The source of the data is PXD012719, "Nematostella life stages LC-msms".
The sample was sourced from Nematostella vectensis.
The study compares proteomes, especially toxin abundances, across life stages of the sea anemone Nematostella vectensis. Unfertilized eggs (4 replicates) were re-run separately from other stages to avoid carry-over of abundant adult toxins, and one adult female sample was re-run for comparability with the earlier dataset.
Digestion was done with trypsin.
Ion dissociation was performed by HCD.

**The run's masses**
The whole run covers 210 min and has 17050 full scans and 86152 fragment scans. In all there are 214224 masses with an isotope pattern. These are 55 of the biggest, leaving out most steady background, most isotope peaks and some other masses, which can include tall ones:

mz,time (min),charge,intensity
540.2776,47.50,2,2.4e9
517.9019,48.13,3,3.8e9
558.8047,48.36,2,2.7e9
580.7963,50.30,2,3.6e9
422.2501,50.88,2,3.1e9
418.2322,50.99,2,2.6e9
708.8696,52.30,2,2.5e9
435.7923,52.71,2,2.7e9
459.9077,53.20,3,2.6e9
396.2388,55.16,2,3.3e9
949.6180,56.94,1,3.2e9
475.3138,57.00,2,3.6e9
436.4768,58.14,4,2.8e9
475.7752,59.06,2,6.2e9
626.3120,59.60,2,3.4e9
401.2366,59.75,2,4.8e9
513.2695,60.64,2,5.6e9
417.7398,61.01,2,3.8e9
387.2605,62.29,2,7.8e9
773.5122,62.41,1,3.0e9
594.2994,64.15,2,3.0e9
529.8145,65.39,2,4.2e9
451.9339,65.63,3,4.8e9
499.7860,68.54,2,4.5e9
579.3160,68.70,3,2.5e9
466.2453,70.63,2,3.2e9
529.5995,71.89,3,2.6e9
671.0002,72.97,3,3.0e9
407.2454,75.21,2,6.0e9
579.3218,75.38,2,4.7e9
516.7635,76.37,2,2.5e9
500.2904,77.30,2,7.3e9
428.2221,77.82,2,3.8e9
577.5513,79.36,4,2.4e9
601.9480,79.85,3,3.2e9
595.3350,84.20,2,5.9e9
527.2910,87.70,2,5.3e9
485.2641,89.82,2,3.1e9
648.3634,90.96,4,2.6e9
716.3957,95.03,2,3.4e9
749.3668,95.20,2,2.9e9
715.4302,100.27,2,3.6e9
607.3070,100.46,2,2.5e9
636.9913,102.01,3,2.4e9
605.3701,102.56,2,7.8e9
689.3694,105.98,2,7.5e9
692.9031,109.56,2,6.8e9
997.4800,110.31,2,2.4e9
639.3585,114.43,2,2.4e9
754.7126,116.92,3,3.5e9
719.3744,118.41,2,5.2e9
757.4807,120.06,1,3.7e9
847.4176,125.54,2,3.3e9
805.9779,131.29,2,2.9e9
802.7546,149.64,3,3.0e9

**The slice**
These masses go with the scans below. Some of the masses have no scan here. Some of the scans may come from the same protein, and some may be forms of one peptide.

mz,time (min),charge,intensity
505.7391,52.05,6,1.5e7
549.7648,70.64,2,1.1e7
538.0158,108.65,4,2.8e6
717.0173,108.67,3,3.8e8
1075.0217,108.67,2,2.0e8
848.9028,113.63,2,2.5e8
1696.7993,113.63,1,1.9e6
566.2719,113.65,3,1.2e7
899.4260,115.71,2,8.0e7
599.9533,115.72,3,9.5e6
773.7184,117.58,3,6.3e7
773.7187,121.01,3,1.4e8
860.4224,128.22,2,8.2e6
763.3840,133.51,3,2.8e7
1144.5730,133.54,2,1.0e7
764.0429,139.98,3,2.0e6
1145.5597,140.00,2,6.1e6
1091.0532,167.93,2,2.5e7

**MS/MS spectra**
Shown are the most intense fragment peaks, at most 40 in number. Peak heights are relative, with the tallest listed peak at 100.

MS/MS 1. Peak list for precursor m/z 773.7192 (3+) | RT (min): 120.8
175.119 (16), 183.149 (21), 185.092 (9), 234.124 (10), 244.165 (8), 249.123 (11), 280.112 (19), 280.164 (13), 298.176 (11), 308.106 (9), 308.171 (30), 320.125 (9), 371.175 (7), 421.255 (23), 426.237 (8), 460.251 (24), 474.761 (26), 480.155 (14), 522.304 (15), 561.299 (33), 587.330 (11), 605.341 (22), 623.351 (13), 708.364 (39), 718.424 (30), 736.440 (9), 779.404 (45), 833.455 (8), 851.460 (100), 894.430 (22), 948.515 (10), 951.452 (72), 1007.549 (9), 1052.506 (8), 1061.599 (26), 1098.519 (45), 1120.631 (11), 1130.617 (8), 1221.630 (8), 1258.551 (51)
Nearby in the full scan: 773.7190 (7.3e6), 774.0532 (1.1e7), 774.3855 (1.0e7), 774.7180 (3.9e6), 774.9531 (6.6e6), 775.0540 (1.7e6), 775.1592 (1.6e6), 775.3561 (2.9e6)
Fragment ions: 175.12 -> y(1) +R | 460.25 -> y(4) +GVE | 561.30 -> y(5) +T | 708.36 -> y(6) +F | 779.40 -> y(7) +A | 894.43 -> y(8) +D | 951.45 -> y(9) +G | 1098.52 -> y(10) +F | 1258.55 -> y(11) +C(cam) | 308.17 -> b(2) +(cam)-LH | 421.26 -> b(3) +L | 522.30 -> b(4) +T | 623.35 -> b(5) +T | 736.44 -> b(6) +I | 851.46 -> b(7) +D | 426.24 -> b(7)(2+) | 948.52 -> b(8) +P | 474.76 -> b(8)(2+) | 1061.60 -> b(9) +I | 1221.63 -> b(10) +C(cam) | 605.34 -> b(5)-H2O | 718.42 -> b(6)-H2O | 833.46 -> b(7)-H2O | 249.12 -> internal-FT | 280.11 -> internal-C(cam)F-CO | 308.11 -> internal-C(cam)F | 320.13 -> internal-FGD | 371.18 -> internal-PIC(cam) | 480.16 -> internal-C(cam)FGD
First choice: (cam)-LHLTTIDPIC(cam)FGDAFTGVER (less likely, 35%); else LH(cam)LTTIDPIC(cam)FGDAFTGVER (less likely, 35%)
These differ only in where the modification sits.

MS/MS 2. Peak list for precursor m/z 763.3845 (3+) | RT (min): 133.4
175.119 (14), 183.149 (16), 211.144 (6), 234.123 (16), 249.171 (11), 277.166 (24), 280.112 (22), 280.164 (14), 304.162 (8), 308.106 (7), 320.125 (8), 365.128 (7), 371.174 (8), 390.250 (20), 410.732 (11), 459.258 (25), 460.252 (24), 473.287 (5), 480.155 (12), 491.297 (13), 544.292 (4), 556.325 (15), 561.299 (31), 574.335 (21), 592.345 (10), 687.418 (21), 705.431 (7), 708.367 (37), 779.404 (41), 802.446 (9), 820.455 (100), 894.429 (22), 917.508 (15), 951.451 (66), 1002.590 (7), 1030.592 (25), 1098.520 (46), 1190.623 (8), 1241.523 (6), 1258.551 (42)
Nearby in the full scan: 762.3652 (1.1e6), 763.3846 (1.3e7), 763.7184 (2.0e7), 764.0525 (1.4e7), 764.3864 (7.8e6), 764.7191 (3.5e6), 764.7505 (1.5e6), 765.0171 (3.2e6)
Fragment ions: 175.12 -> y(1) +R | 304.16 -> y(2) +E | 460.25 -> y(4) +GV | 561.30 -> y(5) +T | 708.37 -> y(6) +F | 779.40 -> y(7) +A | 894.43 -> y(8) +D | 951.45 -> y(9) +G | 1098.52 -> y(10) +F | 1258.55 -> y(11) +C(cam) | 277.17 -> b(2) +(+26)-LH | 390.25 -> b(3) +L | 491.30 -> b(4) +T | 592.35 -> b(5) +T | 705.43 -> b(6) +I | 820.46 -> b(7) +D | 410.73 -> b(7)(2+) | 917.51 -> b(8) +P | 459.26 -> b(8)(2+) | 1030.59 -> b(9) +I | 1190.62 -> b(10) +C(cam) | 1241.52 -> y(11)-NH3 | 473.29 -> b(4)-H2O | 574.34 -> b(5)-H2O | 687.42 -> b(6)-H2O | 802.45 -> b(7)-H2O | 249.17 -> a(2) | 183.15 -> internal-PI-CO | 211.14 -> internal-PI | 280.11 -> internal-C(cam)F-CO | 308.11 -> internal-C(cam)F | 320.13 -> internal-FGD | 365.13 -> internal-C(cam)FG | 371.17 -> internal-PIC(cam) | 480.16 -> internal-C(cam)FGD
First choice: (+26)-LHLTTIDPIC(cam)FGDAFTGVER (highly likely, 85%)

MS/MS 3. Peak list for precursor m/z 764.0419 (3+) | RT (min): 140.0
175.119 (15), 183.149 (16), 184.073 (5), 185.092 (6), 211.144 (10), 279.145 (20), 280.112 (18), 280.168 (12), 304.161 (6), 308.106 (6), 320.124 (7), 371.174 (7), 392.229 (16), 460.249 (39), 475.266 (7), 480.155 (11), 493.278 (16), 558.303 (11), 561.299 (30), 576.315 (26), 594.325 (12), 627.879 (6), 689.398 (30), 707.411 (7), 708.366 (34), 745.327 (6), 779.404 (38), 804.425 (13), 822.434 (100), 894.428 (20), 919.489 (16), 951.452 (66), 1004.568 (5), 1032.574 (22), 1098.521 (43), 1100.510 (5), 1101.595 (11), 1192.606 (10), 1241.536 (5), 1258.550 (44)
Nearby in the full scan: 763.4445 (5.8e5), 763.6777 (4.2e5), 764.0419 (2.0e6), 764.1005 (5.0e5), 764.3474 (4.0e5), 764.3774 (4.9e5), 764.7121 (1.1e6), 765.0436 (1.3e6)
Relative to scan 2, the neutral mass is about 1.97 Da heavier. The peaks in common include scan 2's y(4), y(5), y(6), y(7), y(8), y(9), y(10) and y(11). Moved by the same mass: scan 2's b(2) to 279.15, b(3) to 392.23, b(4) to 493.28, b(5) to 594.33, b(6) to 707.41.
Fragment ions: 175.12 -> y(1) +R | 304.16 -> y(2) +E | 460.25 -> y(4) +GV | 561.30 -> y(5) +T | 708.37 -> y(6) +F | 779.40 -> y(7) +A | 894.43 -> y(8) +D | 951.45 -> y(9) +G | 1098.52 -> y(10) +F | 1258.55 -> y(11) +C(cam) | 279.15 -> b(2) +(fo)-LH | 392.23 -> b(3) +L | 493.28 -> b(4) +T | 594.33 -> b(5) +T | 707.41 -> b(6) +I | 822.43 -> b(7) +D | 919.49 -> b(8) +P | 1032.57 -> b(9) +I | 1192.61 -> b(10) +C(cam) | 1241.54 -> y(11)-NH3 | 475.27 -> b(4)-H2O | 576.32 -> b(5)-H2O | 689.40 -> b(6)-H2O | 804.43 -> b(7)-H2O | 183.15 -> internal-PI-CO | 211.14 -> internal-PI | 280.11 -> internal-C(cam)F-CO | 308.11 -> internal-C(cam)F | 320.12 -> internal-FGD | 371.17 -> internal-PIC(cam) | 480.16 -> internal-C(cam)FGD
First choice: (fo)-LHLTTIDPIC(cam)FGDAFTGVER (highly likely, 85%)

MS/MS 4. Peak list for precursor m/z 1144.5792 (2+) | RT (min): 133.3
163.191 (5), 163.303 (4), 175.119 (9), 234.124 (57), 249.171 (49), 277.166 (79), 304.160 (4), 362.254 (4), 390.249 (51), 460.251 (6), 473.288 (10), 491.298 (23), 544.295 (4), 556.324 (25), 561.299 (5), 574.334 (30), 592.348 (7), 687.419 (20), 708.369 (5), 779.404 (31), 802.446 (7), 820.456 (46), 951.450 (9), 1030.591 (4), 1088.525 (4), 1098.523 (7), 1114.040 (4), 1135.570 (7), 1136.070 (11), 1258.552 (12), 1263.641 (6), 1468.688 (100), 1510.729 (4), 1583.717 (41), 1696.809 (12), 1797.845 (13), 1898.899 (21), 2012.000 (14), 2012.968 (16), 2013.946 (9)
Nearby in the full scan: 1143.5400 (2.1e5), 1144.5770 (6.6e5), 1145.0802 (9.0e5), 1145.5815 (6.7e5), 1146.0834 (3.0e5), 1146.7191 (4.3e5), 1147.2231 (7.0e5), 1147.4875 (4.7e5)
The same neutral mass as scan 2, in a different charge state and at about the same time. Recurring here: that scan's y(2), y(4), y(5), y(6), y(7), y(9), y(10) and y(11).
Fragment ions: 175.12 -> y(1) +R | 304.16 -> y(2) +E | 460.25 -> y(4) +GV | 561.30 -> y(5) +T | 708.37 -> y(6) +F | 779.40 -> y(7) +A | 951.45 -> y(9) +GD | 1098.52 -> y(10) +F | 1258.55 -> y(11) +C(cam) | 1468.69 -> y(13) +PI | 1583.72 -> y(14) +D | 1696.81 -> y(15) +I | 1797.85 -> y(16) +T | 1898.90 -> y(17) +T | 277.17 -> b(2) +(+26)-LH | 390.25 -> b(3) +L | 491.30 -> b(4) +T | 592.35 -> b(5) +T | 820.46 -> b(7) +ID | 1030.59 -> b(9) +PI | 473.29 -> b(4)-H2O | 574.33 -> b(5)-H2O | 687.42 -> b(6)-H2O | 802.45 -> b(7)-H2O | 249.17 -> a(2) | 362.25 -> a(3) | 1135.57 -> parent-H2O(2+) | 1136.07 -> parent-H2O(2+) 13C
First choice: (+26)-LHLTTIDPIC(cam)FGDAFTGVER (highly likely, 90%)

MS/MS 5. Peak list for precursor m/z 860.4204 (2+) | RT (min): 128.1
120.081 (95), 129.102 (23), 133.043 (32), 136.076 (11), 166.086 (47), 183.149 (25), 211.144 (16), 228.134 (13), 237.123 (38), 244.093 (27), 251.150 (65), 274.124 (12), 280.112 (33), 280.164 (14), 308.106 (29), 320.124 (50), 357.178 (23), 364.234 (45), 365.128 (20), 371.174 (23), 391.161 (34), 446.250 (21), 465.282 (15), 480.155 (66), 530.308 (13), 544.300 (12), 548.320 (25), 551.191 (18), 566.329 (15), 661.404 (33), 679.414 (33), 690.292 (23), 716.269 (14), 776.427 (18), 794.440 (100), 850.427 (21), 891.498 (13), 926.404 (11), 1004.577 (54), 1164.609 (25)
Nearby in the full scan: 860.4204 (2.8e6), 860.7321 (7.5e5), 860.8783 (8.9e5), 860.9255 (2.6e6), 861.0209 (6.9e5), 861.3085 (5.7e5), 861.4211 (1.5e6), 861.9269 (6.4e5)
Fragment ions: 166.09 -> y(1) +F | 237.12 -> y(2) +A | 716.27 -> y(6) | 926.40 -> y(8) +PI | 251.15 -> b(2) +LH | 364.23 -> b(3) +L | 465.28 -> b(4) +T | 566.33 -> b(5) +T | 679.41 -> b(6) +I | 794.44 -> b(7) +D | 891.50 -> b(8) +P | 446.25 -> b(8)(2+) | 1004.58 -> b(9) +I | 1164.61 -> b(10) +C(cam) | 391.16 -> y(4)-H2O | 548.32 -> b(5)-H2O | 661.40 -> b(6)-H2O | 776.43 -> b(7)-H2O | 183.15 -> internal-PI-CO | 211.14 -> internal-PI | 244.09 -> internal-GDA | 274.12 -> internal-IC(cam) | 280.11 -> internal-C(cam)F-CO | 308.11 -> internal-C(cam)F | 320.12 -> internal-FGD | 365.13 -> internal-C(cam)FG | 371.17 -> internal-PIC(cam) | 480.16 -> internal-C(cam)FGD | 690.29 -> internal-PIC(cam)FGD | 120.08 -> imm F | 133.04 -> imm C(cam)
First choice: LHLTTIDPIC(cam)FGDAF (almost certain, 99%)

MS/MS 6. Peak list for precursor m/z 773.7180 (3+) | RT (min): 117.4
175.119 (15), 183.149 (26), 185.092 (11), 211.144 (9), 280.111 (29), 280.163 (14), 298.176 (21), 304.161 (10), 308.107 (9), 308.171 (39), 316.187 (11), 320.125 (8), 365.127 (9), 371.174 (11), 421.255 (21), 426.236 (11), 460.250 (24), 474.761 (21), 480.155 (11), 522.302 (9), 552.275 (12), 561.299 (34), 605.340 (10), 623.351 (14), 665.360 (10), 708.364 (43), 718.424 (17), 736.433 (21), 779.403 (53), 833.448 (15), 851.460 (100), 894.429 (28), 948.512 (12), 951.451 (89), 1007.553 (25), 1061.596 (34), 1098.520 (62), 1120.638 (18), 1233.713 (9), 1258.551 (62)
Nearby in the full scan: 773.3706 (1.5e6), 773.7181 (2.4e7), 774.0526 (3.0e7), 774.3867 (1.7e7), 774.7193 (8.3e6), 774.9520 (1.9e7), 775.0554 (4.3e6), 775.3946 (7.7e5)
Compared with scan 3, the neutral mass is about 29.03 Da heavier. Shared peaks include scan 3's y(4), y(5), y(6), y(7), y(8), y(9), y(10) and y(11). Moved by the same mass: that scan's b(2) to 308.17, b(3) to 421.26, b(4) to 522.30, b(5) to 623.35, b(6) to 736.43.
Fragment ions: 175.12 -> y(1) +R | 304.16 -> y(2) +E | 460.25 -> y(4) +GV | 561.30 -> y(5) +T | 708.36 -> y(6) +F | 779.40 -> y(7) +A | 894.43 -> y(8) +D | 951.45 -> y(9) +G | 1098.52 -> y(10) +F | 1258.55 -> y(11) +C(cam) | 308.17 -> b(2) +(cam)-LH | 421.26 -> b(3) +L | 522.30 -> b(4) +T | 623.35 -> b(5) +T | 736.43 -> b(6) +I | 851.46 -> b(7) +D | 426.24 -> b(7)(2+) | 948.51 -> b(8) +P | 474.76 -> b(8)(2+) | 1061.60 -> b(9) +I | 605.34 -> b(5)-H2O | 718.42 -> b(6)-H2O | 833.45 -> b(7)-H2O | 183.15 -> internal-PI-CO | 211.14 -> internal-PI | 280.11 -> internal-C(cam)F-CO | 298.18 -> internal-LTT-H2O | 308.11 -> internal-C(cam)F | 316.19 -> internal-LTT | 320.13 -> internal-FGD | 365.13 -> internal-C(cam)FG | 371.17 -> internal-PIC(cam) | 480.16 -> internal-C(cam)FGD
First choice: (cam)-LHLTTIDPIC(cam)FGDAFTGVER (about even, 50%); else LH(cam)LTTIDPIC(cam)FGDAFTGVER (less likely, 25%)
These differ only in where the modification sits.

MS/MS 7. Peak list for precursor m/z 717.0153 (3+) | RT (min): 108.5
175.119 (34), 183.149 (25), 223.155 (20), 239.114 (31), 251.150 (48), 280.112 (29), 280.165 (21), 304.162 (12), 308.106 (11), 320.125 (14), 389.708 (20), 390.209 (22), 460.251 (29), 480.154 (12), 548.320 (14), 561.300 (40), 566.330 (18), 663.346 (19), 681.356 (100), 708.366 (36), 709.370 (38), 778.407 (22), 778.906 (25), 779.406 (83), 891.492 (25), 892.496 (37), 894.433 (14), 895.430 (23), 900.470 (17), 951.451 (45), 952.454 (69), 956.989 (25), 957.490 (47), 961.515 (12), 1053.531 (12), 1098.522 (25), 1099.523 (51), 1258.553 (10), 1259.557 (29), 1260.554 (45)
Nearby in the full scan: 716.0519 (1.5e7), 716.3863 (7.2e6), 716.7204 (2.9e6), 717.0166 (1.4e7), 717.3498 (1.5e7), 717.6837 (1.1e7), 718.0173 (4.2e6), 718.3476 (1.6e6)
Relative to scan 2, this peptide measures about 139.11 Da lighter. Shared peaks include scan 2's y(4), y(5), y(6), y(7), y(8), y(9), y(10) and y(11). Moved by the same mass, divided by the ion's charge: scan 2's b(6) to 566.33 (b(5) here), b(7) to 681.36 (b(6) here), b(8) to 778.41 (b(7) here), b(8)(2+) to 389.71 (b(7)(2+) here), b(9) to 891.49 (b(8) here).
Fragment ions: 175.12 -> y(1) +R | 304.16 -> y(2) +E | 460.25 -> y(4) +GV | 561.30 -> y(5) +T | 708.37 -> y(6) +F | 779.41 -> y(7) +A | 390.21 -> y(7)(2+) | 894.43 -> y(8) +D | 951.45 -> y(9) +G | 1098.52 -> y(10) +F | 1258.55 -> y(11) +C(cam) | 251.15 -> b(2) +HL | 566.33 -> b(5) +TTI | 681.36 -> b(6) +D | 778.41 -> b(7) +P | 389.71 -> b(7)(2+) | 891.49 -> b(8) +I | 548.32 -> b(5)-H2O | 663.35 -> b(6)-H2O | 223.16 -> a(2) | 280.11 -> internal-C(cam)F-CO | 308.11 -> internal-C(cam)F | 320.13 -> internal-FGD | 480.15 -> internal-C(cam)FGD
First choice: HLTTIDPIC(cam)FGDAFTGVER (almost certain, 99%)

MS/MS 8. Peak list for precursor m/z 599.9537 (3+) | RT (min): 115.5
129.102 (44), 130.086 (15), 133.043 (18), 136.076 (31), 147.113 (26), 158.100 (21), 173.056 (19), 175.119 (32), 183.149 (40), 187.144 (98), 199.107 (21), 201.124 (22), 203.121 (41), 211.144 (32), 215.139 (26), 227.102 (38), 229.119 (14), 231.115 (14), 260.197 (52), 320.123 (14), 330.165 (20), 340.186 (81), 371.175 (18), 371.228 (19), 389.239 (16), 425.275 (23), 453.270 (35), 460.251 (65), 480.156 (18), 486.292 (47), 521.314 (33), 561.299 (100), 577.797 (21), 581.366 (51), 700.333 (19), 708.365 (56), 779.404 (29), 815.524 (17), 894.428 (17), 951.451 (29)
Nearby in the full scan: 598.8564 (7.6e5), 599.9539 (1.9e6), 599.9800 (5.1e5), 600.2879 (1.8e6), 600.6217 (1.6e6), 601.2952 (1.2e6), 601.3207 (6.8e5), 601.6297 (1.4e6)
Relative to scan 7, this peptide measures about 351.18 Da lighter. Shared peaks include that scan's y(1), y(4), y(5), y(6), y(7), y(8) and y(9). Shifted by that mass: scan 7's b(5) to 215.14 (b(2) here), b(6) to 330.17 (b(3) here).
Fragment ions: 175.12 -> y(1) +R | 460.25 -> y(4) +GVE | 561.30 -> y(5) +T | 708.37 -> y(6) +F | 779.40 -> y(7) +A | 894.43 -> y(8) +D | 951.45 -> y(9) +G | 215.14 -> b(2) +TI | 330.17 -> b(3) +D | 700.33 -> b(6) +PIC(cam) | 187.14 -> a(2) | 320.12 -> internal-FGD | 371.18 -> internal-PIC(cam) | 480.16 -> internal-C(cam)FGD | 133.04 -> imm C(cam)
First choice: TIDPIC(cam)FGDAFTGVER (almost certain, 99%)

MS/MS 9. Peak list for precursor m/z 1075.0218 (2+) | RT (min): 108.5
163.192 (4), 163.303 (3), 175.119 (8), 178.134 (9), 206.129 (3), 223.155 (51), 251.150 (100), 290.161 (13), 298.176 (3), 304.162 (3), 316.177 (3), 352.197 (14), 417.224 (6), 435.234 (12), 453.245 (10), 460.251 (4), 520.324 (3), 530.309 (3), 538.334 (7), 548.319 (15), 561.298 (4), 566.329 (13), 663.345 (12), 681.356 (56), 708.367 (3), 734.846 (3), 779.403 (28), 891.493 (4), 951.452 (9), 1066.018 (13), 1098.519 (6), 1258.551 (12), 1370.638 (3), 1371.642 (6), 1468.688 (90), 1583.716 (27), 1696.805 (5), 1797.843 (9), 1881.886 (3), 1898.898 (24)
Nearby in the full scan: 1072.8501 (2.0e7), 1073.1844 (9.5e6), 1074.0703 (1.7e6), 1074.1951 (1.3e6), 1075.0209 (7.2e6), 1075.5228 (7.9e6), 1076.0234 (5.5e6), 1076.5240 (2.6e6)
Same neutral mass as scan 7, at another charge and at about the same time. Shared peaks include scan 7's y(2), y(4), y(5), y(6), y(7), y(9), y(10) and y(11).
Fragment ions: 175.12 -> y(1) +R | 304.16 -> y(2) +E | 460.25 -> y(4) +GV | 561.30 -> y(5) +T | 708.37 -> y(6) +F | 779.40 -> y(7) +A | 951.45 -> y(9) +GD | 1098.52 -> y(10) +F | 1258.55 -> y(11) +C(cam) | 1371.64 -> y(12) +I | 1468.69 -> y(13) +P | 734.85 -> y(13)(2+) | 1583.72 -> y(14) +D | 1696.81 -> y(15) +I | 1797.84 -> y(16) +T | 1898.90 -> y(17) +T | 251.15 -> b(2) +HL | 352.20 -> b(3) +T | 453.25 -> b(4) +T | 566.33 -> b(5) +I | 681.36 -> b(6) +D | 891.49 -> b(8) +PI | 1370.64 -> b(12) | 435.23 -> b(4)-H2O | 548.32 -> b(5)-H2O | 663.35 -> b(6)-H2O | 223.16 -> a(2) | 538.33 -> a(5) | 1066.02 -> parent-H2O(2+)
First choice: HLTTIDPIC(cam)FGDAFTGVER (almost certain, 99%)

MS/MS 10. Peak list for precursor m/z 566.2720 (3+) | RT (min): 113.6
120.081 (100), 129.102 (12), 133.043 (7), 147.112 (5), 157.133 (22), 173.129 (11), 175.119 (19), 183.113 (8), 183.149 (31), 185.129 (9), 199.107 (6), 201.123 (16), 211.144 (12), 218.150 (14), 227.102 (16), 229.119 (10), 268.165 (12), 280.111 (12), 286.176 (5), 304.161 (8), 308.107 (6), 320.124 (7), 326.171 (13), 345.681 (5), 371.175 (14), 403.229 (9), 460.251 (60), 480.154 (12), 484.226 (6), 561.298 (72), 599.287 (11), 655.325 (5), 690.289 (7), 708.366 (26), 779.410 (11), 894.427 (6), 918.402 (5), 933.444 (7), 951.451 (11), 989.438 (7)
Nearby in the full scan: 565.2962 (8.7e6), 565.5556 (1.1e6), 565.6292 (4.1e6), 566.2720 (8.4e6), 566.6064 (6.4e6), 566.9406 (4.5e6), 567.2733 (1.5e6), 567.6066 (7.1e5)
Against scan 8, the neutral mass is about 101.05 Da lighter. Shared peaks include scan 8's y(1), y(4), y(5), y(6), y(7), y(8) and y(9). Moved by the same mass: that scan's b(3) to 229.12 (b(2) here), b(6) to 599.29 (b(5) here).
Fragment ions: 175.12 -> y(1) +R | 304.16 -> y(2) +E | 403.23 -> y(3) +V | 460.25 -> y(4) +G | 561.30 -> y(5) +T | 708.37 -> y(6) +F | 779.41 -> y(7) +A | 894.43 -> y(8) +D | 951.45 -> y(9) +G | 229.12 -> b(2) +ID | 326.17 -> b(3) +P | 599.29 -> b(5) +IC(cam) | 918.40 -> b(8) +FGD | 989.44 -> b(9) +A | 345.68 -> y(6)-H2O(2+) | 933.44 -> y(9)-H2O | 201.12 -> a(2) | 183.15 -> internal-PI-CO | 211.14 -> internal-PI | 280.11 -> internal-C(cam)F-CO | 308.11 -> internal-C(cam)F | 320.12 -> internal-FGD | 371.18 -> internal-PIC(cam) | 480.15 -> internal-C(cam)FGD | 690.29 -> internal-PIC(cam)FGD | 120.08 -> imm F | 133.04 -> imm C(cam)
First choice: IDPIC(cam)FGDAFTGVER (almost certain, 99%)

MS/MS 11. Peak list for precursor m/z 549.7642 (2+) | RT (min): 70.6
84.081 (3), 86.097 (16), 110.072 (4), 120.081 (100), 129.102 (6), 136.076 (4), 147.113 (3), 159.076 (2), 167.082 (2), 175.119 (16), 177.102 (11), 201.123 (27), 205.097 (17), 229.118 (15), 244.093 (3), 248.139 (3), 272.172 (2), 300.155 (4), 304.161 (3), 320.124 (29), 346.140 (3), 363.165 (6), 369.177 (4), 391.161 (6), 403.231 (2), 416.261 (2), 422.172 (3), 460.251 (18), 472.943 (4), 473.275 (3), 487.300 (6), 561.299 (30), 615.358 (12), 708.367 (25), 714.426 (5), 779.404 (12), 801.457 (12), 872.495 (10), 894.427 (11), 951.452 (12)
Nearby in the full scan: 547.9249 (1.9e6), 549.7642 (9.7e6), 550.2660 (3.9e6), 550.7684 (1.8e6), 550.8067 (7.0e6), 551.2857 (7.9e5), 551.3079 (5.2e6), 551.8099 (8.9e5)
Relative to scan 10, the neutral mass is about 598.28 Da lighter. Recurring here: scan 10's y(2), y(3), y(4), y(5), y(6), y(7), y(8) and y(9). Moved by the same mass: that scan's b(8) to 320.12 (b(3) here), b(9) to 391.16 (b(4) here).
Fragment ions: 175.12 -> y(1) +R | 304.16 -> y(2) +E | 403.23 -> y(3) +V | 460.25 -> y(4) +G | 561.30 -> y(5) +T | 708.37 -> y(6) +F | 779.40 -> y(7) +A | 894.43 -> y(8) +D | 951.45 -> y(9) +G | 205.10 -> b(2) +FG | 320.12 -> b(3) +D | 391.16 -> b(4) +A | 177.10 -> a(2) | 363.17 -> a(4) | 159.08 -> internal-TG | 201.12 -> internal-VE-CO | 229.12 -> internal-VE | 244.09 -> internal-GDA | 120.08 -> imm F
First choice: FGDAFTGVER (almost certain, 99%)

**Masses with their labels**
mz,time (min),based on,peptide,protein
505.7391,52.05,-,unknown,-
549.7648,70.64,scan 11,FGDAFTGVER,Vitellogenin (A7S177)
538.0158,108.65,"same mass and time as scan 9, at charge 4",HLTTIDPIC(cam)FGDAFTGVER,Vitellogenin (A7S177)
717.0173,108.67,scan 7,HLTTIDPIC(cam)FGDAFTGVER,Vitellogenin (A7S177)
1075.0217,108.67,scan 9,HLTTIDPIC(cam)FGDAFTGVER,Vitellogenin (A7S177)
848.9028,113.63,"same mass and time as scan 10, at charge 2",IDPIC(cam)FGDAFTGVER,Vitellogenin (A7S177)
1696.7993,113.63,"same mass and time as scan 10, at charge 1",IDPIC(cam)FGDAFTGVER,Vitellogenin (A7S177)
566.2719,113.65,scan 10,IDPIC(cam)FGDAFTGVER,Vitellogenin (A7S177)
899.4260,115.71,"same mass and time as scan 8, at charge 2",TIDPIC(cam)FGDAFTGVER,Vitellogenin (A7S177)
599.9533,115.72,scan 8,TIDPIC(cam)FGDAFTGVER,Vitellogenin (A7S177)
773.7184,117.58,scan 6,(cam)-LHLTTIDPIC(cam)FGDAFTGVER (uncertain),"Vitellogenin (A7S177), if the peptide is right"
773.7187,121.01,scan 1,(cam)-LHLTTIDPIC(cam)FGDAFTGVER (only a guess),"Vitellogenin (A7S177), if the peptide is right"
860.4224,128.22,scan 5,LHLTTIDPIC(cam)FGDAF,Vitellogenin (A7S177)
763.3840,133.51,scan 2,(+26)-LHLTTIDPIC(cam)FGDAFTGVER,Vitellogenin (A7S177)
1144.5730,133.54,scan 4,(+26)-LHLTTIDPIC(cam)FGDAFTGVER,Vitellogenin (A7S177)
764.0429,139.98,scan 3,(fo)-LHLTTIDPIC(cam)FGDAFTGVER,Vitellogenin (A7S177)
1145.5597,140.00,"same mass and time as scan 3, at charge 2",(fo)-LHLTTIDPIC(cam)FGDAFTGVER,Vitellogenin (A7S177)
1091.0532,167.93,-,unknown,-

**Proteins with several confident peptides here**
- Scans 2, 3, 4, 5, 7, 8, 9, 10 and 11: 6 peptides of Vitellogenin (NEMVEDRAFT_v1g205229, A7S177). These scans cover residues 1059-1078 of its 1488 residues. Scans 1 and 6 may belong here too.